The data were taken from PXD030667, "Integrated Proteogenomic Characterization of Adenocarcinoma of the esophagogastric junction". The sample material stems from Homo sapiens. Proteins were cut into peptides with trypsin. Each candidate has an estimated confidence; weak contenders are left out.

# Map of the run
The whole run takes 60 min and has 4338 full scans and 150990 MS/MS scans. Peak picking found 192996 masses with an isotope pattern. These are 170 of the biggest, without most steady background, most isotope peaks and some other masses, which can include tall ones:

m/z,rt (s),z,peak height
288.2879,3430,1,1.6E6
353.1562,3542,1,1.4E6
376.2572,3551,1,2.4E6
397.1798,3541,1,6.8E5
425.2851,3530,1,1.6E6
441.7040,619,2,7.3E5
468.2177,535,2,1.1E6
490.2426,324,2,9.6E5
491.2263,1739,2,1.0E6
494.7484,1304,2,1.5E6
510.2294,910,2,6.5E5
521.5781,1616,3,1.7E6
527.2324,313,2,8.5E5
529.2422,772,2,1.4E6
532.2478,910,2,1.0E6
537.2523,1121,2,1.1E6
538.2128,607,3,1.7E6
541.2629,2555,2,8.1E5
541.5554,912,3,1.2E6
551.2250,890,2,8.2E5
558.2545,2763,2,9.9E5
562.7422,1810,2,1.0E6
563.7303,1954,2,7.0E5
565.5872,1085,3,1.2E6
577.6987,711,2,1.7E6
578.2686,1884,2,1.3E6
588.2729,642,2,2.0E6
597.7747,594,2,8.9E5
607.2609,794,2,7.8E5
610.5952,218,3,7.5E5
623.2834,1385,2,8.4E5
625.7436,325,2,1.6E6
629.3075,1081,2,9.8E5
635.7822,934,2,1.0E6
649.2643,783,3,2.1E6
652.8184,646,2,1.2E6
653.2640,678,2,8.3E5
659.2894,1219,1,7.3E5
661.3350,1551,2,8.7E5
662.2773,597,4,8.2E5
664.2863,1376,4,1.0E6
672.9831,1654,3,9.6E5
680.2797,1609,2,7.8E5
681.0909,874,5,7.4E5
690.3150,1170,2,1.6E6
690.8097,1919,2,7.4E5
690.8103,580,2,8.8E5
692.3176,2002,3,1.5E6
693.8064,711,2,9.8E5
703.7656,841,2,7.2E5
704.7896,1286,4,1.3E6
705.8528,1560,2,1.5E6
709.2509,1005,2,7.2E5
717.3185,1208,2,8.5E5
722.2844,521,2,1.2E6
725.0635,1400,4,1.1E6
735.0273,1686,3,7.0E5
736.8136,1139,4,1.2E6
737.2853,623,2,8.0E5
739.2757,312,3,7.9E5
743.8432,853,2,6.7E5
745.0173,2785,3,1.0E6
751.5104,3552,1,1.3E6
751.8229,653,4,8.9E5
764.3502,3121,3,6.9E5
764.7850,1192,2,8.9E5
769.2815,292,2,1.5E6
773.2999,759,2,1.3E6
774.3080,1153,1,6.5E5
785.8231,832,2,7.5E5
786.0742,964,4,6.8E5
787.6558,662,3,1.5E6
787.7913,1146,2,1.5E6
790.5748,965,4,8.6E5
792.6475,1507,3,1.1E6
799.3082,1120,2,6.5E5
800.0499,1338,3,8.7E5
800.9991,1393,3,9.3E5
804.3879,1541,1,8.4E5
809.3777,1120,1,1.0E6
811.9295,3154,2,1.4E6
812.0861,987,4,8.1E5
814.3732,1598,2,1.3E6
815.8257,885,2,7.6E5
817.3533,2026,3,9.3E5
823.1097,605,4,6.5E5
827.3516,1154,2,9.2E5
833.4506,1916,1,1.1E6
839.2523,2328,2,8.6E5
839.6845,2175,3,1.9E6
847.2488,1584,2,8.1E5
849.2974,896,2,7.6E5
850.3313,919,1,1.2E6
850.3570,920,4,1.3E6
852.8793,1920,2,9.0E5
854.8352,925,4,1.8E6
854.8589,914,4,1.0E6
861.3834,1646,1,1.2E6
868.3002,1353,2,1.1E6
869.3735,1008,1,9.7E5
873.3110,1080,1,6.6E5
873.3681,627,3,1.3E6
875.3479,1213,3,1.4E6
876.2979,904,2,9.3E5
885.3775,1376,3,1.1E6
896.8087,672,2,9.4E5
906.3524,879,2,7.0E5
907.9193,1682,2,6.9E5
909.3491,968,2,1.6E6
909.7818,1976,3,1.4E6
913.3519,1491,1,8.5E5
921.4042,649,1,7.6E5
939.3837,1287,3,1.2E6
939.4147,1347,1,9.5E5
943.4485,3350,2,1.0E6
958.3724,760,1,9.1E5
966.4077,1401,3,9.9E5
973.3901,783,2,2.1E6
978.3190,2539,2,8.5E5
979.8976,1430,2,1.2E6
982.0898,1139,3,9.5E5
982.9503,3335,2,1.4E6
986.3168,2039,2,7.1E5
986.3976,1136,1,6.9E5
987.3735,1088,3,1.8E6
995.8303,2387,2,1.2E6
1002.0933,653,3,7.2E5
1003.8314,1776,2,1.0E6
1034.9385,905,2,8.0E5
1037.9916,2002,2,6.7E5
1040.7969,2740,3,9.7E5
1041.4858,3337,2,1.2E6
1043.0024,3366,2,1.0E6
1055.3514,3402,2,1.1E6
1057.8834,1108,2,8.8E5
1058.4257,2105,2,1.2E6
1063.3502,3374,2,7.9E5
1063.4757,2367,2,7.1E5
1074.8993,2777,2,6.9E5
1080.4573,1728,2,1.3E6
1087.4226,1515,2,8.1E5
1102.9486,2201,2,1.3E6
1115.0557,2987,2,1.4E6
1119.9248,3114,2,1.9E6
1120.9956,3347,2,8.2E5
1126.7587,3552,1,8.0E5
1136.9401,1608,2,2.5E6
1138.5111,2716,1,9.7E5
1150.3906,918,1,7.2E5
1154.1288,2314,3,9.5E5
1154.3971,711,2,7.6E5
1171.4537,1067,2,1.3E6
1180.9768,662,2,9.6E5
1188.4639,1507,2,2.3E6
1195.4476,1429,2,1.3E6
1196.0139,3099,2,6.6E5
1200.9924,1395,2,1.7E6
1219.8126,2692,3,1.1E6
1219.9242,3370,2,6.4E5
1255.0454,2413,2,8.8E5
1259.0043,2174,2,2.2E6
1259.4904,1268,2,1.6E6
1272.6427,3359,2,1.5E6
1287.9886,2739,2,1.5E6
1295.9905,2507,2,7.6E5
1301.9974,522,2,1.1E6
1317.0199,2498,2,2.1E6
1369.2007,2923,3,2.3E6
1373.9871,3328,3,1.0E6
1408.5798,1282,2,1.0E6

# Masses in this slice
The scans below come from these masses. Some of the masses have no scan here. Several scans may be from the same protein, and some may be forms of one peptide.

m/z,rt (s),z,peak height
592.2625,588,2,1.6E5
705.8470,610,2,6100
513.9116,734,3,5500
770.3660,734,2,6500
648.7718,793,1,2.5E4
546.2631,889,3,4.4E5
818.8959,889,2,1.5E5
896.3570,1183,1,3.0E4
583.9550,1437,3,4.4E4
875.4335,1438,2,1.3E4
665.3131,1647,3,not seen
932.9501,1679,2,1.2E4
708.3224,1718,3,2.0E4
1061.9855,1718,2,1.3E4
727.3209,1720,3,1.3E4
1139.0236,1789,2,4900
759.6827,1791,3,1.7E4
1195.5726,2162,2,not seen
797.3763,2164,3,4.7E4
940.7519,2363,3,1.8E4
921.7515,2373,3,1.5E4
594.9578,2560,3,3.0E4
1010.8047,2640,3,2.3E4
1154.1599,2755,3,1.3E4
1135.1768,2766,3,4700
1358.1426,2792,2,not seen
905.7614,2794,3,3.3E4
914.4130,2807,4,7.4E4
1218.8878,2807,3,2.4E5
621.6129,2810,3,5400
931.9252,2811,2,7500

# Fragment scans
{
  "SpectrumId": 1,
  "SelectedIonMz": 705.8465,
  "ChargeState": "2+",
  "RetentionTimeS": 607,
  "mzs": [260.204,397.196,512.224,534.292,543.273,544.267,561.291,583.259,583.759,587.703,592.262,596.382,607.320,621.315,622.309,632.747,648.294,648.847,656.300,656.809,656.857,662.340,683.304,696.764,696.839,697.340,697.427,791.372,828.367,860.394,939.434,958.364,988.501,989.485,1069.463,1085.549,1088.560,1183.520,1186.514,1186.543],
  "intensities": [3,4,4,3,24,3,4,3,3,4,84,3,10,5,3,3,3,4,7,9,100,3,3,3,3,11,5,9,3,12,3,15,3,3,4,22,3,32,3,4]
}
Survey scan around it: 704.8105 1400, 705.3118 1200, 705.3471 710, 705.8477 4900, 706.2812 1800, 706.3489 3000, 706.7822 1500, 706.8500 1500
Possible peptides:
#1 VKPKS(ph)EEEGSLK (fairly confident)
Annotated peaks:
mz,ion
656.857,parent-H3PO4²⁺
592.262,y10²⁺
1183.520,y10
543.273,y10-H3PO4²⁺
1085.549,y10-H3PO4
958.364,y8
860.394,b7-H2O
697.340,parent-NH3²⁺
607.320,y11-H3PO4²⁺
791.372,y7
656.300,y11²⁺
1069.463,y9-NH3
696.839,parent-H2O²⁺
662.340,y6
583.759,y10-NH3²⁺
583.259,y10-H2O²⁺
988.501,y9-H3PO4

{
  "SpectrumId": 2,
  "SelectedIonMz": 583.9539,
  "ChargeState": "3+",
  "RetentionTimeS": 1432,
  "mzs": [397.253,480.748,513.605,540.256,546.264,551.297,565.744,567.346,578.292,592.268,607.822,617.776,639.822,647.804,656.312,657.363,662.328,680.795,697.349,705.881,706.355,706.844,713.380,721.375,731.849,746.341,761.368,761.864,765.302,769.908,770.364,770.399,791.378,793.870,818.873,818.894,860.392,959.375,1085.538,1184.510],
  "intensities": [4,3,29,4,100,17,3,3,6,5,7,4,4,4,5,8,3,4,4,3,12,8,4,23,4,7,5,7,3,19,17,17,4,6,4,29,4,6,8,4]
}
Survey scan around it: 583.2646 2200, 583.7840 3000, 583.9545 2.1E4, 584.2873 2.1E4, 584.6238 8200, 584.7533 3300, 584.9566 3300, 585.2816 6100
Compared with scan 1, the neutral mass is about 339.16 Da heavier. Recurring here: that scan's y6, y7, y10²⁺ and y11²⁺.
Possible peptides:
#1 LPEVKPKS(ph)EEEGSLK (fairly confident)
Annotated peaks:
mz,ion
546.264,y14³⁺
818.894,y14²⁺
721.375,y13-H3PO4²⁺
769.908,y14-H3PO4²⁺
551.297,parent-H3PO4³⁺
770.364,y13²⁺
1085.538,y10-H3PO4
761.864,y13-NH3²⁺
793.870,b14-NH3²⁺
578.292,parent-NH3³⁺
761.368,y13-H2O²⁺
592.268,y10²⁺
656.312,y11²⁺
791.378,y7
860.392,y8-H3PO4
647.804,y11-NH3²⁺
662.328,y6
567.346,b5

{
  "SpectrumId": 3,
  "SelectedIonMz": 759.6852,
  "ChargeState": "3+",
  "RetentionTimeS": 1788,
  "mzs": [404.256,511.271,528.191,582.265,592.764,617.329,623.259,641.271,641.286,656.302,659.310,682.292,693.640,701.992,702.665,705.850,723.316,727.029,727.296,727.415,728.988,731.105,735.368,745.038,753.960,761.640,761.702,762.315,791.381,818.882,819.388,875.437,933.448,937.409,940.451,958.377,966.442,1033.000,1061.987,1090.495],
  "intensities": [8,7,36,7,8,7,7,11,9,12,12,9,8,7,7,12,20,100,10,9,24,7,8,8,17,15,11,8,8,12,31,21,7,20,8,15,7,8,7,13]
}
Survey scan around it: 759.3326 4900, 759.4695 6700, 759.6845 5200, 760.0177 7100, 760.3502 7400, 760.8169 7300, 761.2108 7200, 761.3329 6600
Compared with scan 2, this peptide measures about 527.19 Da heavier. Shared peaks include scan 2's y7, y11²⁺ and y14²⁺.
Possible peptides:
#1 PGEEDLPEVKPKS(ph)EEEGSLK (fairly confident)
Annotated peaks:
mz,ion
727.029,parent-H3PO4³⁺
528.191,b5
875.437,y15²⁺
937.409,b16²⁺
958.377,y8
1090.495,y19²⁺
818.882,y14²⁺
656.302,y11²⁺
705.850,y12²⁺
641.271,b6
791.381,y7
404.256,y4
966.442,b9
623.259,b6-H2O
1061.987,y18²⁺

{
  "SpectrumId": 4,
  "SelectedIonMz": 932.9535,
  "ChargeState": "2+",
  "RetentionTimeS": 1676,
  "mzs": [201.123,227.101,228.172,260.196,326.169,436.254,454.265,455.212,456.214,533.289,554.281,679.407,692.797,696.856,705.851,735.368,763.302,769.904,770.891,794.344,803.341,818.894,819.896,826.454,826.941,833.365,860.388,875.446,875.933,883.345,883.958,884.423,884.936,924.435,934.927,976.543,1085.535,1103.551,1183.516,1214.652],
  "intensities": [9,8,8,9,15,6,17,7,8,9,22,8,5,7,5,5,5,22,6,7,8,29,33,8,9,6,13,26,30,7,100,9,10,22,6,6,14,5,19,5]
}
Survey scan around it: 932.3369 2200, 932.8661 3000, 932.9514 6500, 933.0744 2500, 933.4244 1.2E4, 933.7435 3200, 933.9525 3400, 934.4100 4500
Relative to scan 3, the neutral mass is about 412.14 Da lighter. The peaks in common include that scan's y12²⁺, y14²⁺ and y15²⁺.
Possible peptides:
#1 DLPEVKPKS(ph)EEEGSLK (fairly confident)
#2 DLPEVKPKSEEEGS(ph)LK (doubtful)
Localization is not certain.
Annotated peaks, taking the likeliest candidate:
mz,ion
883.958,parent-H3PO4²⁺
818.894,y14²⁺
875.446,y15²⁺
554.281,b5
924.435,parent-NH3²⁺
769.904,y14-H3PO4²⁺
1183.516,y10
454.265,b8²⁺
326.169,b3
1085.535,y10-H3PO4
860.388,y8-H3PO4
533.289,y5
260.196,y2
201.123,a2
228.172,internal-VK
227.101,internal-PE
803.341,b14²⁺
679.407,internal-PEVKPK
826.454,y15-H3PO4²⁺
455.212,b4
696.856,y12-H2O²⁺
794.344,b14-H2O²⁺
976.543,b9-H3PO4
705.851,y12²⁺

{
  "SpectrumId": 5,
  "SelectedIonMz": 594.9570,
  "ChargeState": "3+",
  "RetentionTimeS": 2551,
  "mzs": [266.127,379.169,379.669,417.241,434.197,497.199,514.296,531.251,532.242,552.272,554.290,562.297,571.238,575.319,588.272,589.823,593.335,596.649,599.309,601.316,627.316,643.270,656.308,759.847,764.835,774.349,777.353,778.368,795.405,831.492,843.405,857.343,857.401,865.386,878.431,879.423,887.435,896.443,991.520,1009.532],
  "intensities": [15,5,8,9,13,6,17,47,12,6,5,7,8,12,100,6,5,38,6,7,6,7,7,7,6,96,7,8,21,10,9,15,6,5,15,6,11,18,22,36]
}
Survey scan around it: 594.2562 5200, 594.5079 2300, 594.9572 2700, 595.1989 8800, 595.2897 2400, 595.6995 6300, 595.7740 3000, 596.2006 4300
Possible peptides:
#1 QLHTLSDTLWGPGDSR (fairly confident)
Annotated peaks:
mz,ion
588.272,y6
774.349,y7
531.251,y5
1009.532,b9
991.520,b9-H2O
795.405,b7
896.443,b8
266.127,y5²⁺
878.431,b8-H2O
434.197,y4
887.435,y8
571.238,y6-NH3
778.368,b7-NH3
879.423,b8-NH3
552.272,y15³⁺
593.335,b5
379.169,y7-NH3²⁺

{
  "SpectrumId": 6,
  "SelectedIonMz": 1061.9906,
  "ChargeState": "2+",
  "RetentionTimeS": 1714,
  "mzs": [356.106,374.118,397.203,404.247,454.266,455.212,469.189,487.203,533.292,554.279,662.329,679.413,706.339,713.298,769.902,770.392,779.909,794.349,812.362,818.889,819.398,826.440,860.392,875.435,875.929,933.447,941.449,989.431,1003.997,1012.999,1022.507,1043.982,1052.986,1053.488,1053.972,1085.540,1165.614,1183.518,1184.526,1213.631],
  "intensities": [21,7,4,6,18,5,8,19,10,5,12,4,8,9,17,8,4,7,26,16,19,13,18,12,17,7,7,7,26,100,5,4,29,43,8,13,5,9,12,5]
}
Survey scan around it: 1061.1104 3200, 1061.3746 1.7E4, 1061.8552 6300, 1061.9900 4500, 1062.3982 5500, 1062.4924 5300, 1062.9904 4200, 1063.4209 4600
Relative to scan 3, this peptide measures about 154.07 Da lighter. The peaks in common include that scan's y4, y14²⁺ and y15²⁺. Shifted by that mass: that scan's b5 to 374.118 (b3 here), b6 to 487.203 (b4 here), b9 to 812.362 (b7 here).
Possible peptides:
#1 EEDLPEVKPKS(ph)EEEGSLK (confident)
Annotated peaks:
mz,ion
1012.999,parent-H3PO4²⁺
1053.488,parent-NH3²⁺
1052.986,parent-H2O²⁺
812.362,b7
356.106,b3-H2O
487.203,b4
819.398,y14²⁺ M+1
454.266,internal-PEVK
860.392,y8-H3PO4
875.929,y15²⁺ M+1
769.902,y14-H3PO4²⁺
818.889,y14²⁺
1085.540,y10-H3PO4
826.440,y15-H3PO4²⁺
875.435,y15²⁺
1184.526,y10 M+1
662.329,y6
533.292,y5
713.298,b6
1183.518,y10
469.189,b4-H2O
794.349,b7-H2O
374.118,b3
404.247,y4
1165.614,b10
1213.631,y11-H3PO4
455.212,internal-EDLP
679.413,internal-PEVKPK

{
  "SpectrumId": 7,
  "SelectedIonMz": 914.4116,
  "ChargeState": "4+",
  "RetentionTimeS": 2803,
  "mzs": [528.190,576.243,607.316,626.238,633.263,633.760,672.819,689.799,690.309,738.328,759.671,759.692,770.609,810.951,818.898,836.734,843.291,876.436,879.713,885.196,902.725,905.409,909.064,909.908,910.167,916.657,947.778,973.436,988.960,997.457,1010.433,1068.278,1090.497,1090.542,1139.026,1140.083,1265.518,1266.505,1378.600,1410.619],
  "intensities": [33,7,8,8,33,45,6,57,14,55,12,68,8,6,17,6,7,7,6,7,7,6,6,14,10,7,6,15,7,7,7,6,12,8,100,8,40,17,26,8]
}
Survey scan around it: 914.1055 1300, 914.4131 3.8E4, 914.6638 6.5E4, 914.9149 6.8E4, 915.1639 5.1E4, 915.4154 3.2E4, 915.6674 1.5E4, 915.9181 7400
Possible peptides:
#1 PPGEEDLPGEEDLPGEEDLPEVKPKSEEEGS(ph)LK (tentative)
#2 PPGEEDLPGEEDLPGEEDLPEVKPKS(ph)EEEGSLK (doubtful)
Localization is not certain.
Annotated peaks, taking the likeliest candidate:
mz,ion
1139.026,y20²⁺
759.692,y20³⁺
738.328,b7
1265.518,b12
528.190,internal-PGEED
1378.600,b13
818.898,y14²⁺
909.908,parent-H2O⁴⁺
1090.497,y19²⁺
910.167,parent-NH3⁴⁺
1410.619,y25²⁺
607.316,y11-H3PO4²⁺
988.960,y17-NH3²⁺
997.457,y17²⁺

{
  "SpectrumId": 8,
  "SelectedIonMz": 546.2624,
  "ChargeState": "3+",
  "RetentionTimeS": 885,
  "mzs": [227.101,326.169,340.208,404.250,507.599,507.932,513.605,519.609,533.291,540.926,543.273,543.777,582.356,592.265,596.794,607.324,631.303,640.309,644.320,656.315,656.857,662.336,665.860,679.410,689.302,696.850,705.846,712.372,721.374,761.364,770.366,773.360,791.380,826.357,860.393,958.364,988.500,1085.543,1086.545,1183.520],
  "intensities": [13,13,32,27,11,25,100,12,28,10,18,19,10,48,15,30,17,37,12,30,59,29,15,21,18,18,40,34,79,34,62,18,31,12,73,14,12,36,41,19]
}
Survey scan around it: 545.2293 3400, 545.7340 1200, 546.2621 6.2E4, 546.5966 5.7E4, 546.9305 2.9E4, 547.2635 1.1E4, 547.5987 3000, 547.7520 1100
Relative to scan 2, this peptide measures about 113.07 Da lighter. The peaks in common include scan 2's y6, y7, y10²⁺, y11²⁺ and y13²⁺.
Possible peptides:
#1 PEVKPKS(ph)EEEGSLK (confident)
Annotated peaks:
mz,ion
513.605,parent-H3PO4³⁺
721.374,y13-H3PO4²⁺
860.393,y8-H3PO4
770.366,y13²⁺
656.857,y12-H3PO4²⁺
592.265,y10²⁺
1086.545,y10-H3PO4 M+1
705.846,y12²⁺
640.309,b12-H3PO4²⁺
1085.543,y10-H3PO4
761.364,y13-H2O²⁺
340.208,b6²⁺
791.380,y7
656.315,y11²⁺
607.324,y11-H3PO4²⁺
662.336,y6
533.291,y5
404.250,y4
679.410,b6
543.777,y10-H3PO4²⁺ M+1
1183.520,y10
543.273,y10-H3PO4²⁺
773.360,y7-H2O
689.302,b12²⁺
696.850,b13-H3PO4²⁺
596.794,b11-H3PO4²⁺
958.364,y8
227.101,b2
326.169,b3
988.500,y9-H3PO4
644.320,y6-H2O

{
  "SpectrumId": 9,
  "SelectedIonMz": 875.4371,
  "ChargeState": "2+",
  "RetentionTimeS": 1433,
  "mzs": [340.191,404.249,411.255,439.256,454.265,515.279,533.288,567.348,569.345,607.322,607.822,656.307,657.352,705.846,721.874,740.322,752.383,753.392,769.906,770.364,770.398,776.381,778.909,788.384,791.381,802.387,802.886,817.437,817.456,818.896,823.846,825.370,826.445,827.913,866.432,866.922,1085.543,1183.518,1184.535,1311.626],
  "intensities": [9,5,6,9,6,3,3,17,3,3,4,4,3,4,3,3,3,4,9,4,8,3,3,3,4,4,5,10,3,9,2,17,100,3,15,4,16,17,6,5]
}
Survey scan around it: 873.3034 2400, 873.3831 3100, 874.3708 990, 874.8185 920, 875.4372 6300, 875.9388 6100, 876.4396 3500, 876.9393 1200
Same neutral mass as scan 2, in a different charge state and at about the same time. Recurring here: that scan's b5, y7, y11²⁺, y13²⁺ and y14²⁺.
Possible peptides:
#1 LPEVKPKS(ph)EEEGSLK (confident)
Annotated peaks:
mz,ion
826.445,parent-H3PO4²⁺
567.348,b5
1183.518,y10
1085.543,y10-H3PO4
866.432,parent-H2O²⁺
340.191,b3
769.906,y14-H3PO4²⁺
818.896,y14²⁺
439.256,b4
454.265,internal-PEVK
802.886,b14²⁺ M+1
1311.626,y11
404.249,y4
802.387,b14²⁺
770.364,y13²⁺
791.381,y7
705.846,y12²⁺
607.822,y11-H3PO4²⁺ M+1
866.922,parent-NH3²⁺
656.307,y11²⁺
753.392,b14-H3PO4²⁺
607.322,y11-H3PO4²⁺
515.279,y5-H2O
533.288,y5

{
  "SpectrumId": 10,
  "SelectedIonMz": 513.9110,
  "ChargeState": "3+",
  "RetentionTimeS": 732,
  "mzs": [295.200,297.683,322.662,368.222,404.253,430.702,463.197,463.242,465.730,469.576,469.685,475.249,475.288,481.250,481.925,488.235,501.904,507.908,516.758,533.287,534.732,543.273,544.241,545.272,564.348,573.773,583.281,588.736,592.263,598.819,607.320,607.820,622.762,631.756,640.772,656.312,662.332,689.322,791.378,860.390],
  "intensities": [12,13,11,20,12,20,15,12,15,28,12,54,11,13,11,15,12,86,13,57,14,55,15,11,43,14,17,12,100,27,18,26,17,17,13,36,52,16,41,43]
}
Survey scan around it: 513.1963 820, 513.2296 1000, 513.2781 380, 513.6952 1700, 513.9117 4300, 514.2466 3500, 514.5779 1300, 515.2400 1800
Relative to scan 8, the neutral mass is about 97.05 Da lighter. Shared peaks include that scan's y4, y5, y6, y7, y10²⁺ and y11²⁺. Moved by the same mass, divided by the ion's charge: that scan's b12²⁺ to 640.772 (b11²⁺ here).
Possible peptides:
#1 EVKPKS(ph)EEEGSLK (confident)
Annotated peaks:
mz,ion
592.263,y10²⁺
507.908,parent-H2O³⁺
533.287,y5
543.273,y10-H3PO4²⁺
662.332,y6
860.390,b7-H2O
564.348,b5-H2O
791.378,y7
656.312,y11²⁺
607.820,y11-H3PO4²⁺ M+1
430.702,b7-H2O²⁺
607.320,y11-H3PO4²⁺
534.732,y9-H2O²⁺
640.772,b11²⁺
481.250,parent-H3PO4³⁺
588.736,b10-NH3²⁺
404.253,y4
322.662,y6-H2O²⁺

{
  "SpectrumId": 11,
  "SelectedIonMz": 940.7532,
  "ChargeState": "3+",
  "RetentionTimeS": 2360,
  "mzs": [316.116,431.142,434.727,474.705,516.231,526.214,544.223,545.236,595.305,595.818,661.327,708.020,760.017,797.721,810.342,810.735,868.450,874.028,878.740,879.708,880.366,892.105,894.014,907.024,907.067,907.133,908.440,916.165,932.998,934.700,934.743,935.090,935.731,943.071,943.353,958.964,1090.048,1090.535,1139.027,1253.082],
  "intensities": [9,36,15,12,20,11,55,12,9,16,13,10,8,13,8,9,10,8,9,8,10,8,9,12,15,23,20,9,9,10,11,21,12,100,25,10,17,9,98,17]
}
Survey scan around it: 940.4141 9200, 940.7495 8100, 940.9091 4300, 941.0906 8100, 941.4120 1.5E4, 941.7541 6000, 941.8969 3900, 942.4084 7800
Possible peptides:
#1 GEEDLPGEEDLPEVKPKSEEEGS(ph)LK (doubtful)
#2 GEEDLPGEEDLPEVKPKS(ph)EEEGSLK (doubtful)
Localization is not certain.
Annotated peaks, taking the likeliest candidate:
mz,ion
1139.027,y20²⁺
544.223,b5
431.142,b4
935.090,parent-NH3³⁺
516.231,a5
1090.048,y20-H3PO4²⁺
1253.082,y22²⁺
526.214,b5-H2O
316.116,b3
878.740,y23³⁺

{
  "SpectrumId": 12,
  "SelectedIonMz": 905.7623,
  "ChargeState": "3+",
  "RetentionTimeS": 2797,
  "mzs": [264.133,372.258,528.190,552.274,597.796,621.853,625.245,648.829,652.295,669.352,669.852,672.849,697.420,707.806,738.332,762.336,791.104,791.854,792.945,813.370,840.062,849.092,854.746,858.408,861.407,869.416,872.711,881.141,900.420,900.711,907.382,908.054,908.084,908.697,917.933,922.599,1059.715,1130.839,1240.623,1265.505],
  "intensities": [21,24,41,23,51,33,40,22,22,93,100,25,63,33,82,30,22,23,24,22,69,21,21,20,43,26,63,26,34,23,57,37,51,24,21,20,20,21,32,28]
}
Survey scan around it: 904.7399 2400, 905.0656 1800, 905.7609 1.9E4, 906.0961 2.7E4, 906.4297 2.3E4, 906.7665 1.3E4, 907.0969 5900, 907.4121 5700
Possible peptides:
#1 PPGEEDLPGEEDLPGEEDLPEVKPK (fairly confident)
Annotated peaks:
mz,ion
669.852,y12²⁺ M+1
669.352,y12²⁺
738.332,b7
697.420,y6
528.190,internal-PGEED
625.245,b6
1240.623,y11
1265.505,b12
372.258,y3

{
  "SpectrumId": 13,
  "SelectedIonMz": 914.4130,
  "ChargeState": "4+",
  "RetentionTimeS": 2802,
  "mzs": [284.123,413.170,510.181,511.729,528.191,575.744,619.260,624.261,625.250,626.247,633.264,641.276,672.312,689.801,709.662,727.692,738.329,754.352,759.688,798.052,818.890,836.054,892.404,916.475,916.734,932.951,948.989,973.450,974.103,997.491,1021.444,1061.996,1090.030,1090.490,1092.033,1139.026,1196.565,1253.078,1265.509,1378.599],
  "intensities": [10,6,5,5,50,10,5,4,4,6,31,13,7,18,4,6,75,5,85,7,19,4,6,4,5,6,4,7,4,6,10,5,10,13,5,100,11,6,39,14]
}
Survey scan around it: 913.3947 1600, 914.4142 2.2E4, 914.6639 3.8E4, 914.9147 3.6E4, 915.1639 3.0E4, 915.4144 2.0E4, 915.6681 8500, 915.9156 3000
Compared with scan 3, this peptide measures about 1377.59 Da heavier. Shared peaks include scan 3's y14²⁺, y18²⁺ and y19²⁺.
Possible peptides:
#1 PPGEEDLPGEEDLPGEEDLPEVKPKSEEEGS(ph)LK (tentative)
#2 PPGEEDLPGEEDLPGEEDLPEVKPKS(ph)EEEGSLK (doubtful)
Localization is not certain.
Annotated peaks, taking the likeliest candidate:
mz,ion
1139.026,y20²⁺
759.688,y20³⁺
738.329,b7
528.191,internal-PGEED
1265.509,b12
818.890,y14²⁺
1378.599,b13
641.276,internal-PGEEDL
1090.490,y19²⁺
284.123,internal-PGE
1090.030,y20-H3PO4²⁺
1021.444,b10
1253.078,y22²⁺
932.951,y16²⁺
892.404,b9
1061.996,y18²⁺
625.250,b6

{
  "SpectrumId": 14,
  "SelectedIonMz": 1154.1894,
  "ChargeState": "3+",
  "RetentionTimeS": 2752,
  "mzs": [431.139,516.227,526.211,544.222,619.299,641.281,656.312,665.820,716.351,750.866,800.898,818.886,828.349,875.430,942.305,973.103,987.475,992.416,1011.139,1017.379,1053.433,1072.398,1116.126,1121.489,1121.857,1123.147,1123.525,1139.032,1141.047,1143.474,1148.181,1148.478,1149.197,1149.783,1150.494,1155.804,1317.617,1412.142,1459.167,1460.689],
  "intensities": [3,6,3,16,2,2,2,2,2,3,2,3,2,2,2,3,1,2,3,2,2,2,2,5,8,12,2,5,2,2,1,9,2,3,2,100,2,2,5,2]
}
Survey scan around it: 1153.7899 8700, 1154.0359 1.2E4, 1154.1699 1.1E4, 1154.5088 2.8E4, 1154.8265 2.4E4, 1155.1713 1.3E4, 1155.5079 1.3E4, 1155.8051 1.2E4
Possible peptides:
#1 GEEDLPGEEDLPGEEDLPEVKPKS(ph)EEEGSLK (tentative)
#2 GEEDLPGEEDLPGEEDLPEVKPKSEEEGS(ph)LK (tentative)
Localization is not certain.
Annotated peaks, taking the likeliest candidate:
mz,ion
544.222,b5
516.227,a5
1459.167,y26²⁺
1139.032,y20²⁺
526.211,b5-H2O
818.886,y14²⁺
431.139,b4
875.430,y15²⁺
1317.617,y23²⁺
656.312,y11²⁺
641.281,b6
1148.181,parent-H2O³⁺

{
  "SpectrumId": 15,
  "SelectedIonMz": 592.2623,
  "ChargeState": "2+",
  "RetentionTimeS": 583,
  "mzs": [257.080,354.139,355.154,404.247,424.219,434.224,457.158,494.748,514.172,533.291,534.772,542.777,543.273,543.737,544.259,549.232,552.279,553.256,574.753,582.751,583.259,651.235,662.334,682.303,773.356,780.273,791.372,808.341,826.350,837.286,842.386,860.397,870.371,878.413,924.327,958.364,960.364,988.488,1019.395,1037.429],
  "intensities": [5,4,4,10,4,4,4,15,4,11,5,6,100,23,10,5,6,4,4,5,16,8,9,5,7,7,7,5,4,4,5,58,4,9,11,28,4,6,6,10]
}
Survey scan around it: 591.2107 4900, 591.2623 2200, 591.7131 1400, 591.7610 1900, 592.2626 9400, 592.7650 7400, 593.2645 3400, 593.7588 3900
Relative to scan 1, this peptide measures about 227.17 Da lighter. The peaks in common include scan 1's y6, y7 and y8.
Possible peptides:
#1 PKS(ph)EEEGSLK (confident)
Annotated peaks:
mz,ion
543.273,parent-H3PO4²⁺
860.397,y8-H3PO4
958.364,y8
543.737,y9²⁺
583.259,parent-H2O²⁺
494.748,y9-H3PO4²⁺
533.291,y5
924.327,b8
1037.429,b9
404.247,y4
662.334,y6
651.235,b5
791.372,y7
773.356,y7-H2O
780.273,b6
988.488,y9-H3PO4
1019.395,b9-H2O
682.303,b6-H3PO4
553.256,b5-H3PO4
424.219,b4-H3PO4
826.350,b8-H3PO4
837.286,b7

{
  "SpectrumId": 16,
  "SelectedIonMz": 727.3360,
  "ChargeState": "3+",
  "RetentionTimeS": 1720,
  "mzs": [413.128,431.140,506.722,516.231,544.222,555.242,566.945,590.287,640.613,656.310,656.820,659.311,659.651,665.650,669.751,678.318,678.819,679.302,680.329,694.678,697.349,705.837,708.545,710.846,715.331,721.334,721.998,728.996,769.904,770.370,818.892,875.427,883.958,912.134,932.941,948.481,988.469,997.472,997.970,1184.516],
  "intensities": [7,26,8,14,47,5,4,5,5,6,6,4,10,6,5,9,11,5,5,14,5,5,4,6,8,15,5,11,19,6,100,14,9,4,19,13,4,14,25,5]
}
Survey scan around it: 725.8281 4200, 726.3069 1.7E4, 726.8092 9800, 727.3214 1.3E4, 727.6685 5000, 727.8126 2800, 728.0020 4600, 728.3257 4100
Compared with scan 6, this peptide measures about 57.02 Da heavier. Shared peaks include scan 6's y14²⁺ and y15²⁺. Shifted by that mass: that scan's b3 to 431.140 (b4 here), b4 to 544.222 (b5 here).
Possible peptides:
#1 GEEDLPEVKPKS(ph)EEEGSLK (leaning)
#2 GEEDLPEVKPKSEEEGS(ph)LK (doubtful)
Localization is not certain.
Annotated peaks, taking the likeliest candidate:
mz,ion
818.892,y14²⁺
544.222,b5
431.140,b4
769.904,y14-H3PO4²⁺
932.941,y16²⁺
721.334,parent-H2O³⁺
875.427,y15²⁺
694.678,parent-H3PO4³⁺
997.472,b9
516.231,a5
948.481,y17-H3PO4²⁺
883.958,y16-H3PO4²⁺
413.128,b4-H2O
770.370,y13²⁺
656.310,y11²⁺
710.846,b13-H3PO4²⁺
705.837,y12²⁺
988.469,y17-H2O²⁺

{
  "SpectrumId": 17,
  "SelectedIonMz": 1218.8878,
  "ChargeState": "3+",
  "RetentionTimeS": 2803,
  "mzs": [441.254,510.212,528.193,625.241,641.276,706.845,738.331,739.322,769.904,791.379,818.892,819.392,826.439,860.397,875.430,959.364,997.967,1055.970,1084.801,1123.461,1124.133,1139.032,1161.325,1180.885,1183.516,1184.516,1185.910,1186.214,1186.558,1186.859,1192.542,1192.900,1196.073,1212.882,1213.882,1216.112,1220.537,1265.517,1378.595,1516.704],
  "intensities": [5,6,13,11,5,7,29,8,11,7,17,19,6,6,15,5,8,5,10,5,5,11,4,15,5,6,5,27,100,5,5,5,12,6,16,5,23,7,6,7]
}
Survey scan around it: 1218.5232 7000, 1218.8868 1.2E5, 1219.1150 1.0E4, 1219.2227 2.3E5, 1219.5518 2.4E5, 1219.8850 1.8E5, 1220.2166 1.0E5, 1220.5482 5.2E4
Against scan 3, the neutral mass is about 1377.61 Da heavier. Shared peaks include scan 3's y7, y14²⁺ and y15²⁺.
Possible peptides:
#1 PPGEEDLPGEEDLPGEEDLPEVKPKS(ph)EEEGSLK (leaning)
#2 PPGEEDLPGEEDLPGEEDLPEVKPKSEEEGS(ph)LK (doubtful)
Localization is not certain.
Annotated peaks, taking the likeliest candidate:
mz,ion
1186.558,y21-H2O²⁺
738.331,b7
1186.214,parent-H3PO4³⁺
819.392,y14²⁺ M+1
818.892,y14²⁺
875.430,y15²⁺
528.193,internal-PGEED
769.904,y14-H3PO4²⁺
625.241,b6
1139.032,y20²⁺
791.379,y7
1265.517,b12
1212.882,parent-H2O³⁺
510.212,b5
1378.595,b13
1184.516,y10 M+1
826.439,y15-H3PO4²⁺
860.397,y8-H3PO4
1183.516,y10
641.276,internal-PGEEDL

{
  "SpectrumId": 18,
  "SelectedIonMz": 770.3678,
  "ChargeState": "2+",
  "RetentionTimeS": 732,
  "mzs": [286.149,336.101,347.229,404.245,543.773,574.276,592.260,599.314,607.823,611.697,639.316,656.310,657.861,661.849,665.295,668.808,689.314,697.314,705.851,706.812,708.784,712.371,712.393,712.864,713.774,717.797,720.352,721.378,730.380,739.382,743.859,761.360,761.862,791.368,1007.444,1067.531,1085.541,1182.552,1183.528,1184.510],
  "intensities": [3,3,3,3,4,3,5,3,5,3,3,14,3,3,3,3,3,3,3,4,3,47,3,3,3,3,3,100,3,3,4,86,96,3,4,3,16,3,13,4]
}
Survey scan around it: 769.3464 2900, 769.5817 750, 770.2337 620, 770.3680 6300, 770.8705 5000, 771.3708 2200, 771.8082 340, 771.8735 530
The same neutral mass as scan 10, at another charge and at about the same time. The peaks in common include scan 10's y4, y7, y10²⁺ and y11²⁺.
Possible peptides:
#1 EVKPKS(ph)EEEGSLK (confident)
Annotated peaks:
mz,ion
721.378,parent-H3PO4²⁺
761.862,parent-NH3²⁺
761.360,parent-H2O²⁺
1085.541,y10-H3PO4
656.310,y11²⁺
1183.528,y10
592.260,y10²⁺
1007.444,b8
404.245,y4
697.314,b12²⁺
791.368,y7
705.851,y12²⁺
347.229,y3
1182.552,b11-H3PO4

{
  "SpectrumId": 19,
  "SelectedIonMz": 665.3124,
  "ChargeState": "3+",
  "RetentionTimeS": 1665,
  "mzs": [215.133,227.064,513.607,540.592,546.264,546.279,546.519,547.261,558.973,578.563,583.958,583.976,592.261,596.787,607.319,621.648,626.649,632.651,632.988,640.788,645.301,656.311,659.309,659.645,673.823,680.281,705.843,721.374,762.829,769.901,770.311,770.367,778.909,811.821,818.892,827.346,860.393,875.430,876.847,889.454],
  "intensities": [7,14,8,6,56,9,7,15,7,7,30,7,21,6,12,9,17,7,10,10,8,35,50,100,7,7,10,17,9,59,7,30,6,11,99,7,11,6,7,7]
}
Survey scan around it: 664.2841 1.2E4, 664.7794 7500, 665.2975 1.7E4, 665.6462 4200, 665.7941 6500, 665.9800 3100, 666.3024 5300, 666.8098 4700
Possible peptides:
#1 EDLPEVKPKSEEEGS(ph)LK (tentative)
#2 EDLPEVKPKS(ph)EEEGSLK (tentative)
Localization is not certain.
Annotated peaks, taking the likeliest candidate:
mz,ion
659.645,parent-NH3³⁺
818.892,y14²⁺
769.901,y14-H3PO4²⁺
546.264,y14³⁺
659.309,parent-H2O³⁺
656.311,y11²⁺
770.367,y13²⁺
583.958,y15³⁺
592.261,y10²⁺
721.374,y13-H3PO4²⁺
227.064,b2-H2O
607.319,y11-H3PO4²⁺
860.393,y8-H3PO4
632.988,parent-H3PO4³⁺ M+1
705.843,y12²⁺
632.651,parent-H3PO4³⁺
875.430,y15²⁺

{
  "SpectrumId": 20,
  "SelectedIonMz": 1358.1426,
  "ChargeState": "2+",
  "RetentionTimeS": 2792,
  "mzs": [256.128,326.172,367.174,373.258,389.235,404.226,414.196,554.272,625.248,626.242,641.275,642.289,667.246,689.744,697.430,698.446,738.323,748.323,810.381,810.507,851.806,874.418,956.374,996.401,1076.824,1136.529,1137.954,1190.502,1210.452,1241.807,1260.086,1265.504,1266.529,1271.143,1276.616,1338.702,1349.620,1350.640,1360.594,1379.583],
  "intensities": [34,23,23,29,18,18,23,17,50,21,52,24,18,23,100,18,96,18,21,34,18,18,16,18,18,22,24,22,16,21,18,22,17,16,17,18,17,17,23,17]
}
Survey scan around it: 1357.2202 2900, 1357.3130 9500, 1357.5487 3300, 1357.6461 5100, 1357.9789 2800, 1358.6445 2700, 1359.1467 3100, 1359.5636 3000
Same neutral mass as scan 12, in a different charge state and at about the same time. Shared peaks include scan 12's b6, b7, b12 and y6.
Possible peptides:
#1 PPGEEDLPGEEDLPGEEDLPEVKPK (tentative)
Annotated peaks:
mz,ion
697.430,y6
738.323,b7
641.275,internal-PGEEDL
625.248,b6
810.507,y7
1360.594,b13-H2O
326.172,internal-DLP
1265.504,b12
1349.620,parent-NH3²⁺

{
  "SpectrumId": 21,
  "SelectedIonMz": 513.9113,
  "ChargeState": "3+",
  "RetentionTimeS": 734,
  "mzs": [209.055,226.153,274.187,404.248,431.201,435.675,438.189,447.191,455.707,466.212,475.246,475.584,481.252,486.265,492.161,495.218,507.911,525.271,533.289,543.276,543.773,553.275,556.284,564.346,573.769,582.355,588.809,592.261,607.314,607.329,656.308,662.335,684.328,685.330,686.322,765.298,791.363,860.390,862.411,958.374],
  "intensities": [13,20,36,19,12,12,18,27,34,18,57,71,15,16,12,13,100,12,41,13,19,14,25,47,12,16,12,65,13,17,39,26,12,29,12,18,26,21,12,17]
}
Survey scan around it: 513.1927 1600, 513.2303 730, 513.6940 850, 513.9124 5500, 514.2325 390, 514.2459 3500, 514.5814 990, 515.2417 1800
Same precursor as scan 10 and at about the same time. Recurring here: scan 10's y4, y5, y6, y7, y10²⁺ and y11²⁺.
Possible peptides:
#1 EVKPKS(ph)EEEGSLK (confident)
Annotated peaks:
mz,ion
507.911,parent-H2O³⁺
592.261,y10²⁺
564.346,b5-H2O
533.289,y5
656.308,y11²⁺
662.335,y6
791.363,y7
860.390,b7-H2O
226.153,internal-KP
404.248,y4
958.374,y8
582.355,b5
481.252,parent-H3PO4³⁺
543.276,y10-H3PO4²⁺
607.314,y11-H3PO4²⁺
495.218,b8-H2O²⁺

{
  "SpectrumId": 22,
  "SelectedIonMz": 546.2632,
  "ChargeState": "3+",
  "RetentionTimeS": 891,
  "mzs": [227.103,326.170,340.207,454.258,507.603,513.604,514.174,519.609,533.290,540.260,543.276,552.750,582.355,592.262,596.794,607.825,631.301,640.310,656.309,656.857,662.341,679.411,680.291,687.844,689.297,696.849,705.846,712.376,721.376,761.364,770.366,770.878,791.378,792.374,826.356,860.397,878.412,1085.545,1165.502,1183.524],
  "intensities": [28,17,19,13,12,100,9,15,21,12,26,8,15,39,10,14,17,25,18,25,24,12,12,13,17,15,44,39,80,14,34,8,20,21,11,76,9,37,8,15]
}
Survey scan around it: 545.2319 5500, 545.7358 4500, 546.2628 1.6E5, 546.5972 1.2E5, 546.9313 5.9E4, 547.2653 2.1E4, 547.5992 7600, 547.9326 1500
Same precursor as scan 8 and at about the same time. Recurring here: scan 8's b12²⁺, y5, y7, y10, y10²⁺, y11²⁺, y12²⁺ and y13²⁺.
Possible peptides:
#1 PEVKPKS(ph)EEEGSLK (confident)
Annotated peaks:
mz,ion
513.604,parent-H3PO4³⁺
721.376,y13-H3PO4²⁺
860.397,y8-H3PO4
705.846,y12²⁺
592.262,y10²⁺
1085.545,y10-H3PO4
770.366,y13²⁺
227.103,b2
543.276,y10-H3PO4²⁺
640.310,b12-H3PO4²⁺
656.857,y12-H3PO4²⁺
533.290,y5
791.378,y7
340.207,b6²⁺
656.309,y11²⁺
326.170,b3
689.297,b12²⁺
696.849,b13-H3PO4²⁺
1183.524,y10
761.364,y13-H2O²⁺
454.258,b4
679.411,b6
540.260,parent-H2O³⁺
680.291,b12-H2O²⁺
596.794,b11-H3PO4²⁺
552.750,b9²⁺
1165.502,y10-H2O

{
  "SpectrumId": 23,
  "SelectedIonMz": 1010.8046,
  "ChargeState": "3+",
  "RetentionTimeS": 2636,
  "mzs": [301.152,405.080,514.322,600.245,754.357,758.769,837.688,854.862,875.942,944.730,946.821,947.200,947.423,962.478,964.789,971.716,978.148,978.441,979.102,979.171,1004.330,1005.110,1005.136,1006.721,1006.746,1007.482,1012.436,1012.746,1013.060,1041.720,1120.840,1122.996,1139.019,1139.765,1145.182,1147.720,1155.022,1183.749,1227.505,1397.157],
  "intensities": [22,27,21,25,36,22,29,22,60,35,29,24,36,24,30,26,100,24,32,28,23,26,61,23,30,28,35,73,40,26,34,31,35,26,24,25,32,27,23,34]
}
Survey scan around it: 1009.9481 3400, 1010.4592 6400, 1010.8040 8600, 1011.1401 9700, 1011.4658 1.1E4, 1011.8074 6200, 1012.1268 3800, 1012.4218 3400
Possible peptides:
#1 LPGEEDLPGEEDLPEVKPKSEEEGS(ph)LK (doubtful)
#2 LPGEEDLPGEEDLPEVKPKS(ph)EEEGSLK (doubtful)
Localization is not certain.
Annotated peaks, taking the likeliest candidate:
mz,ion
978.148,parent-H3PO4³⁺
1005.136,parent-NH3³⁺
754.357,b7
1139.019,y20²⁺

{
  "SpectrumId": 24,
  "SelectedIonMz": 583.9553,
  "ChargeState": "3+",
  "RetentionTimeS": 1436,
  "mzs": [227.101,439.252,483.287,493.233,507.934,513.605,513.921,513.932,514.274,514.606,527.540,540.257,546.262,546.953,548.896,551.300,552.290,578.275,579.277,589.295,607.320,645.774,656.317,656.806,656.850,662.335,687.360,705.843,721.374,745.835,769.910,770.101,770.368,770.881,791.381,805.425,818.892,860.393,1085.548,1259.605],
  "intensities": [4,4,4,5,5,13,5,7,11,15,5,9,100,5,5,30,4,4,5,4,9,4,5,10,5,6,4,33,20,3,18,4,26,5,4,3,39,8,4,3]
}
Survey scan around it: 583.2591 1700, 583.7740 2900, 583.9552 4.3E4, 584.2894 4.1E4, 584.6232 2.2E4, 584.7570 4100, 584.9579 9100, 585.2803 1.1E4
Same precursor as scan 2 and at about the same time. Recurring here: that scan's y6, y7, y11²⁺, y13²⁺, y14²⁺ and y14³⁺.
Possible peptides:
#1 LPEVKPKS(ph)EEEGSLK (confident)
Annotated peaks:
mz,ion
546.262,y14³⁺
818.892,y14²⁺
705.843,y12²⁺
551.300,parent-H3PO4³⁺
770.368,y13²⁺
721.374,y13-H3PO4²⁺
769.910,y14-H3PO4²⁺
607.320,y11-H3PO4²⁺
860.393,y8-H3PO4
662.335,y6
656.317,y11²⁺
656.850,y12-H3PO4²⁺
791.381,y7
1085.548,y10-H3PO4
227.101,internal-PE
578.275,parent-NH3³⁺
439.252,b4
745.835,b13²⁺

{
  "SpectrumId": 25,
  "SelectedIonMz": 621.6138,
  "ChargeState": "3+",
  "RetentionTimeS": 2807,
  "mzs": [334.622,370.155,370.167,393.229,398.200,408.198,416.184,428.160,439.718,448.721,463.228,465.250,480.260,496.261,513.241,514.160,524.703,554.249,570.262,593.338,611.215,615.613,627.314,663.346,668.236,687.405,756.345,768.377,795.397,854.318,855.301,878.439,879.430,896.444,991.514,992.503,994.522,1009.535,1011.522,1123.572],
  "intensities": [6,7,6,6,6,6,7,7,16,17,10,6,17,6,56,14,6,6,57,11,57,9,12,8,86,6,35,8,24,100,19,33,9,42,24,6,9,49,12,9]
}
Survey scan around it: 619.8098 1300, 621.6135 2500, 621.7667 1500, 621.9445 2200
Compared with scan 5, the neutral mass is about 79.97 Da heavier. Shared peaks include scan 5's b5, b7, b8 and b9. Moved by the same mass: that scan's y4 to 514.160, y5 to 611.215, y6 to 668.236, y7 to 854.318.
Possible peptides:
#1 QLHTLSDTLWGPGDS(ph)R (confident)
Annotated peaks:
mz,ion
854.318,y7
668.236,y6
611.215,y5
570.262,y6-H3PO4
513.241,y5-H3PO4
1009.535,b9
896.444,b8
756.345,y7-H3PO4
878.439,b8-H2O
991.514,b9-H2O
795.397,b7
480.260,b4
448.721,b8²⁺
439.718,b8-H2O²⁺
514.160,y4
593.338,b5
463.228,b4-NH3
615.613,parent-H2O³⁺
879.430,b8-NH3
663.346,b6-NH3
416.184,y4-H3PO4
992.503,b9-NH3
496.261,b9-H2O²⁺
334.622,y6²⁺
398.200,b7²⁺

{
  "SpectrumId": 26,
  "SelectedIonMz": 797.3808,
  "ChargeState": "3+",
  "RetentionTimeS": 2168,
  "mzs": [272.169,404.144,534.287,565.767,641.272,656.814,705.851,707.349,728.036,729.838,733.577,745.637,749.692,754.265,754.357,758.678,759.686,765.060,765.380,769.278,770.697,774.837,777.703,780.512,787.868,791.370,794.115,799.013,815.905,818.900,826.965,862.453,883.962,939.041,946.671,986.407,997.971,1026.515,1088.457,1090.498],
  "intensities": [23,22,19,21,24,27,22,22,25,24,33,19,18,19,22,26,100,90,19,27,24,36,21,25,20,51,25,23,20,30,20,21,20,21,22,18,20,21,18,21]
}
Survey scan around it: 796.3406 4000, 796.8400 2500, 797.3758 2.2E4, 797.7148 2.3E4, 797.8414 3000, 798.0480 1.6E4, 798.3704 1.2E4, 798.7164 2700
Possible peptides:
#1 LPGEEDLPEVKPKS(ph)EEEGSLK (tentative)
#2 LPGEEDLPEVKPKSEEEGS(ph)LK (doubtful)
Localization is not certain.
Annotated peaks, taking the likeliest candidate:
mz,ion
759.686,y20³⁺
791.370,y7
818.900,y14²⁺
641.272,b6
754.357,b7
705.851,y12²⁺
1090.498,y19²⁺
883.962,y16-H3PO4²⁺
815.905,b15-H3PO4²⁺

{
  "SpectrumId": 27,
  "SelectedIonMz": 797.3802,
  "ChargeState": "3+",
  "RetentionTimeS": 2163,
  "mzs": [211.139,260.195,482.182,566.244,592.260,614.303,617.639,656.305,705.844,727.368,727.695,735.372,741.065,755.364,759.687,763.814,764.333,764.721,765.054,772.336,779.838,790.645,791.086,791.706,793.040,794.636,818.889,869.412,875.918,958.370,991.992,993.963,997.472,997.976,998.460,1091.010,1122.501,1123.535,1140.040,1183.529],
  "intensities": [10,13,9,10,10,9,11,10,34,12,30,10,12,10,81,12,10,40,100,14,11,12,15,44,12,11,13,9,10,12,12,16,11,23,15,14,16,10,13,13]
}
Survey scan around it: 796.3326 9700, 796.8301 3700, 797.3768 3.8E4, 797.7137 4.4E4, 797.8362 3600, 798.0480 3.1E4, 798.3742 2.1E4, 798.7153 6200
Against scan 3, the neutral mass is about 113.08 Da heavier. Recurring here: that scan's y8, y11²⁺, y12²⁺ and y14²⁺.
Possible peptides:
#1 LPGEEDLPEVKPKSEEEGS(ph)LK (leaning)
#2 LPGEEDLPEVKPKS(ph)EEEGSLK (doubtful)
Localization is not certain.
Annotated peaks, taking the likeliest candidate:
mz,ion
765.054,parent-H3PO4³⁺ M+1
759.687,y20³⁺
791.706,parent-NH3³⁺
764.721,parent-H3PO4³⁺
705.844,y12²⁺
997.976,y17²⁺ M+1
1122.501,b20²⁺
818.889,y14²⁺
260.195,y2
1183.529,y10
958.370,y8
997.472,y17²⁺
592.260,y10²⁺
656.305,y11²⁺
211.139,b2

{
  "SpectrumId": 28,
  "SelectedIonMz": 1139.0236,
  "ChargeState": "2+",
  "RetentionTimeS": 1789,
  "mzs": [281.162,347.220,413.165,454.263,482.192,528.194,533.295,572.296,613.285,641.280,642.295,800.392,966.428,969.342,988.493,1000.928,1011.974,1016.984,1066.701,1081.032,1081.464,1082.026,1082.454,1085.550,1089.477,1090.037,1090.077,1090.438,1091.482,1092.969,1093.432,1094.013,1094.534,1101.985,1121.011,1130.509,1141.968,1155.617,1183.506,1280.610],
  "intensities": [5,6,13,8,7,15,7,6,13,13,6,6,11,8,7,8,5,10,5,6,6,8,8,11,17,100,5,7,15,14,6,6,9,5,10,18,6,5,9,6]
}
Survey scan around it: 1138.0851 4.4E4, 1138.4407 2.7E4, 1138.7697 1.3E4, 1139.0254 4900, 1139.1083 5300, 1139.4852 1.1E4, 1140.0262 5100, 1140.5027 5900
Same neutral mass as scan 3, in a different charge state and at about the same time. The peaks in common include scan 3's b5, b6 and b9.
Possible peptides:
#1 PGEEDLPEVKPKS(ph)EEEGSLK (leaning)
#2 PGEEDLPEVKPKSEEEGS(ph)LK (doubtful)
Localization is not certain.
Annotated peaks, taking the likeliest candidate:
mz,ion
1090.037,parent-H3PO4²⁺
1130.509,parent-NH3²⁺
528.194,b5
641.280,b6
613.285,a6
413.165,b4
966.428,b9
1085.550,y10-H3PO4
1016.984,b19-H3PO4²⁺
1183.506,y10
1094.534,b10
1000.928,b18-NH3²⁺
454.263,internal-PEVK
988.493,y9-H3PO4
533.295,y5

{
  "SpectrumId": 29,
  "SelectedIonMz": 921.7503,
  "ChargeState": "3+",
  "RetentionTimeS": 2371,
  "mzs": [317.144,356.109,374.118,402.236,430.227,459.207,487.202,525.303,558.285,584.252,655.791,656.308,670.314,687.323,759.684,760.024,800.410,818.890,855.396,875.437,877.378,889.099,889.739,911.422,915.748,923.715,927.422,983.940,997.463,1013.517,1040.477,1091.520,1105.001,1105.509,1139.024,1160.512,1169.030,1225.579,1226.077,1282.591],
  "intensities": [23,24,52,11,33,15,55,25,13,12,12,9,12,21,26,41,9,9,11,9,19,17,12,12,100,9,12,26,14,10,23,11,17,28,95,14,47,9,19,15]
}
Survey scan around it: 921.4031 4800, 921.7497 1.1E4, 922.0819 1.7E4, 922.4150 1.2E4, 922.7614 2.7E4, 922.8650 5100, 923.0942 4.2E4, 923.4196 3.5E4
Possible peptides:
#1 EEDLPGEEDLPEVKPKSEEEGS(ph)LK (tentative)
#2 EEDLPGEEDLPEVKPKS(ph)EEEGSLK (tentative)
Localization is not certain.
Annotated peaks, taking the likeliest candidate:
mz,ion
915.748,parent-H2O³⁺
1139.024,y20²⁺
487.202,b4
374.118,b3
1169.030,b21²⁺
356.109,b3-H2O
889.099,parent-H3PO4³⁺
459.207,a4
1160.512,b21-NH3²⁺
997.463,y17²⁺
584.252,b5
656.308,y11²⁺
875.437,y15²⁺
818.890,y14²⁺

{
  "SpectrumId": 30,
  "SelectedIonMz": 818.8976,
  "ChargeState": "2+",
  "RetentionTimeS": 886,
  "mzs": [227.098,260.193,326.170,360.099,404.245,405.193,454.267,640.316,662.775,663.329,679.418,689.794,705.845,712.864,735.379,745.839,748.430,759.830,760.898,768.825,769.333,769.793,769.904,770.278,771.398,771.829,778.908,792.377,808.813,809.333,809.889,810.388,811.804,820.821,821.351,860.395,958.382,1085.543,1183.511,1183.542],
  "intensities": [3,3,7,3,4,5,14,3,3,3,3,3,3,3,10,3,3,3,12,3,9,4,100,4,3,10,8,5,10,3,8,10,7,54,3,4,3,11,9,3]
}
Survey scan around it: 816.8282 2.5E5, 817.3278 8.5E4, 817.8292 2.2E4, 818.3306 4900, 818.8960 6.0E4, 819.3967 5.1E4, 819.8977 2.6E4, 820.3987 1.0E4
Same neutral mass as scan 22, in a different charge state and at about the same time. Shared peaks include that scan's b3, b4, b6, y10 and y12²⁺.
Possible peptides:
#1 PEVKPKS(ph)EEEGSLK (fairly confident)
#2 PEVKPKSEEEGS(ph)LK (doubtful)
Localization is not certain.
Annotated peaks, taking the likeliest candidate:
mz,ion
769.904,parent-H3PO4²⁺
454.267,b4
1085.543,y10-H3PO4
810.388,parent-NH3²⁺
1183.511,y10
809.889,parent-H2O²⁺
326.170,b3
404.245,y4
860.395,y8-H3PO4
640.316,b12-H3PO4²⁺
745.839,b13²⁺
260.193,y2
705.845,y12²⁺
679.418,b6
748.430,b7-H3PO4
958.382,y8

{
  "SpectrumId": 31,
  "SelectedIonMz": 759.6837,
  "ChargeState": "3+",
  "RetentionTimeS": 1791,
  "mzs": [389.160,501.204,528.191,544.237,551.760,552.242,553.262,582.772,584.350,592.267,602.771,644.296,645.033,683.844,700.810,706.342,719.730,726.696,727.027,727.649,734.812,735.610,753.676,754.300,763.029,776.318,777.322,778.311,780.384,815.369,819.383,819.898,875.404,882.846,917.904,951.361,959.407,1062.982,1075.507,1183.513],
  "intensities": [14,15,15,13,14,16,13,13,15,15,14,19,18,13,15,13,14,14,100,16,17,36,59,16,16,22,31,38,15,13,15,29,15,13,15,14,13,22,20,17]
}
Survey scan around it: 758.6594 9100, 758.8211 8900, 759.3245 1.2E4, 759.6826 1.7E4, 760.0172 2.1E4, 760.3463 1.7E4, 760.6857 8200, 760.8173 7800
Possible peptides: none found

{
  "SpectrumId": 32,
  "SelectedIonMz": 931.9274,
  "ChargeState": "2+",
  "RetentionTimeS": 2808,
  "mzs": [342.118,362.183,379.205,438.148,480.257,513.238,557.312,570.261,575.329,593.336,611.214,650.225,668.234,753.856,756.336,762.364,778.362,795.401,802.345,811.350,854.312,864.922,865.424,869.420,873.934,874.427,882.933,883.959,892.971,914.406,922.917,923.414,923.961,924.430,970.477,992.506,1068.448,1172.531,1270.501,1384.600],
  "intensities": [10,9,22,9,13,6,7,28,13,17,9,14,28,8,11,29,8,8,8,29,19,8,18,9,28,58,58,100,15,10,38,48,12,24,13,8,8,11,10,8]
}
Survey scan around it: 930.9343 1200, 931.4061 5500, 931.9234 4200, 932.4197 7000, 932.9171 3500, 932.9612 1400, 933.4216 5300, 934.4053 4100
Same neutral mass as scan 25, at another charge and at about the same time. Shared peaks include that scan's b4, b5, b7, y5, y6 and y7.
Possible peptides:
#1 QLHTLSDTLWGPGDS(ph)R (confident)
Annotated peaks:
mz,ion
882.933,parent-H3PO4²⁺
923.414,parent-NH3²⁺
922.917,parent-H2O²⁺
762.364,y14-H3PO4²⁺
811.350,y14²⁺
570.261,y6-H3PO4
668.234,y6
379.205,b3
854.312,y7
593.336,b5
650.225,y6-H2O
970.477,y9-H3PO4
480.257,b4
575.329,b5-H2O
1172.531,y11-H3PO4
756.336,y7-H3PO4
342.118,y2
1270.501,y11
611.214,y5
869.420,y8-H3PO4
362.183,b3-NH3
778.362,b7-NH3
802.345,y14-H2O²⁺
992.506,b9-NH3
1068.448,y9
795.401,b7
513.238,y5-H3PO4

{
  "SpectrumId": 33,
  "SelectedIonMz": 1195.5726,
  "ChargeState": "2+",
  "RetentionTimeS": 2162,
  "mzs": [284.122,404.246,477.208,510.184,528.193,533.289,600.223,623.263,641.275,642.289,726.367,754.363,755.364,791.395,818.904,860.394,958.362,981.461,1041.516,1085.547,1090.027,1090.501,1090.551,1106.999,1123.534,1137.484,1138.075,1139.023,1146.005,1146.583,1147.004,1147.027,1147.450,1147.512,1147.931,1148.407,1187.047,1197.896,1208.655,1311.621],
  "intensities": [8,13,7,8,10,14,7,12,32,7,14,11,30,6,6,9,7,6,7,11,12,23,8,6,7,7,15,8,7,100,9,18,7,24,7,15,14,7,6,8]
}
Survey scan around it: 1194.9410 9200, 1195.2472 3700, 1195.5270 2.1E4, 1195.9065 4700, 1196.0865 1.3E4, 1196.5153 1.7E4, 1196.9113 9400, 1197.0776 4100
Relative to scan 3, the neutral mass is about 113.10 Da heavier. The peaks in common include scan 3's y4, y8 and y19²⁺. Shifted by that mass: scan 3's b5 to 641.275 (b6 here), b6 to 754.363 (b7 here).
Possible peptides:
#1 LPGEEDLPEVKPKS(ph)EEEGSLK (fairly confident)
Annotated peaks:
mz,ion
1146.583,parent-H3PO4²⁺
641.275,b6
1090.501,y19²⁺
726.367,a7
1187.047,parent-NH3²⁺
533.289,y5
404.246,y4
623.263,b6-H2O
1090.027,y20-H3PO4²⁺
754.363,b7
1085.547,y10-H3PO4
528.193,internal-PGEED
860.394,y8-H3PO4
1139.023,y20²⁺
284.122,internal-PGE
1311.621,y11
958.362,y8
1041.516,y19-H3PO4²⁺
818.904,y14²⁺
791.395,b14-H2O²⁺

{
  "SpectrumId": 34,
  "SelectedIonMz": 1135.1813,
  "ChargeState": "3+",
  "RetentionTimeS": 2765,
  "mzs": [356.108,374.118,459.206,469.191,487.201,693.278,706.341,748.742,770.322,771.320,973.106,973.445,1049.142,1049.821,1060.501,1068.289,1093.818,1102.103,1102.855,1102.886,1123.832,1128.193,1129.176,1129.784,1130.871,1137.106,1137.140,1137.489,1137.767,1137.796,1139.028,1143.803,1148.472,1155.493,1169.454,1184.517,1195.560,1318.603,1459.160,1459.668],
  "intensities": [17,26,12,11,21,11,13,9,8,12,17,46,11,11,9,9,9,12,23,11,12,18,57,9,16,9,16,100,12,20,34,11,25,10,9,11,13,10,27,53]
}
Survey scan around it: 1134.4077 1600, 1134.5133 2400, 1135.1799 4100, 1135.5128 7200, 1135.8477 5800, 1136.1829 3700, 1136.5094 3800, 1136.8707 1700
Possible peptides:
#1 EEDLPGEEDLPGEEDLPEVKPKSEEEGS(ph)LK (doubtful)
#2 EEDLPGEEDLPGEEDLPEVKPKS(ph)EEEGSLK (doubtful)
Localization is not certain.
Annotated peaks, taking the likeliest candidate:
mz,ion
1129.176,parent-H2O³⁺
1459.668,y26²⁺ M+1
1139.028,y20²⁺
1459.160,y26²⁺
374.118,b3
487.201,b4
356.108,b3-H2O
1195.560,y21²⁺
459.206,a4
1049.142,y28³⁺
469.191,b4-H2O
770.322,b7

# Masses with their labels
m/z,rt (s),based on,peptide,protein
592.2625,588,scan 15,PKS(ph)EEEGSLK,CA9
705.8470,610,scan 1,VKPKS(ph)EEEGSLK,CA9
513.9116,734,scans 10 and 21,EVKPKS(ph)EEEGSLK,CA9
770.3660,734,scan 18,EVKPKS(ph)EEEGSLK,CA9
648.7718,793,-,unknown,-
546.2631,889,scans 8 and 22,PEVKPKS(ph)EEEGSLK,CA9
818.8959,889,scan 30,PEVKPKS(ph)EEEGSLK (site uncertain),CA9
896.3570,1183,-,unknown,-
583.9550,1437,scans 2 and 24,LPEVKPKS(ph)EEEGSLK,CA9
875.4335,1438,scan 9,LPEVKPKS(ph)EEEGSLK,CA9
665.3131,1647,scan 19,EDLPEVKPKSEEEGS(ph)LK (site uncertain),CA9
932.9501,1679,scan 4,DLPEVKPKS(ph)EEEGSLK (site uncertain),CA9
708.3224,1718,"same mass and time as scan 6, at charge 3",EEDLPEVKPKS(ph)EEEGSLK,CA9
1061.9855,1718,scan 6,EEDLPEVKPKS(ph)EEEGSLK,CA9
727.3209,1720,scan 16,GEEDLPEVKPKS(ph)EEEGSLK (site uncertain),CA9
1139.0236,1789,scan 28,PGEEDLPEVKPKS(ph)EEEGSLK (site uncertain),CA9
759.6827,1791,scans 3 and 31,PGEEDLPEVKPKS(ph)EEEGSLK,CA9
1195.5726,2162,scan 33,LPGEEDLPEVKPKS(ph)EEEGSLK,CA9
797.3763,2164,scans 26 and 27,LPGEEDLPEVKPKSEEEGS(ph)LK (site uncertain),CA9
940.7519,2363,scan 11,GEEDLPGEEDLPEVKPKSEEEGS(ph)LK (only a guess),"CA9, if the peptide is right"
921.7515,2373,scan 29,EEDLPGEEDLPEVKPKSEEEGS(ph)LK (site uncertain),CA9
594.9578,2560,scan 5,QLHTLSDTLWGPGDSR,CA9
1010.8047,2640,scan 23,LPGEEDLPGEEDLPEVKPKSEEEGS(ph)LK (only a guess),"CA9, if the peptide is right"
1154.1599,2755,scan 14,GEEDLPGEEDLPGEEDLPEVKPKS(ph)EEEGSLK (site uncertain),CA9
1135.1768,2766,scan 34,EEDLPGEEDLPGEEDLPEVKPKSEEEGS(ph)LK (only a guess),"CA9, if the peptide is right"
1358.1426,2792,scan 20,PPGEEDLPGEEDLPGEEDLPEVKPK (uncertain),"CA9, if the peptide is right"
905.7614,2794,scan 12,PPGEEDLPGEEDLPGEEDLPEVKPK,CA9
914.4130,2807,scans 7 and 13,PPGEEDLPGEEDLPGEEDLPEVKPKSEEEGS(ph)LK (site uncertain),CA9
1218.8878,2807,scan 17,PPGEEDLPGEEDLPGEEDLPEVKPKS(ph)EEEGSLK (site uncertain),CA9
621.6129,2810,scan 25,QLHTLSDTLWGPGDS(ph)R,CA9
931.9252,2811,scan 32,QLHTLSDTLWGPGDS(ph)R,CA9

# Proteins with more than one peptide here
- Scans 1, 2, 3, 4, 5, 6, 7, 8, 9, 10, 12, 13, 14, 15, 16, 17, 18, 19, 21, 22, 24, 25, 27, 28, 29, 30, 32 and 33: 16 peptides of Carbonic anhydrase 9 (CA9, Q16790). These scans cover residues 77-109 and 355-370 of its 459 residues. Scans 11, 20, 23, 26 and 34 may belong here too.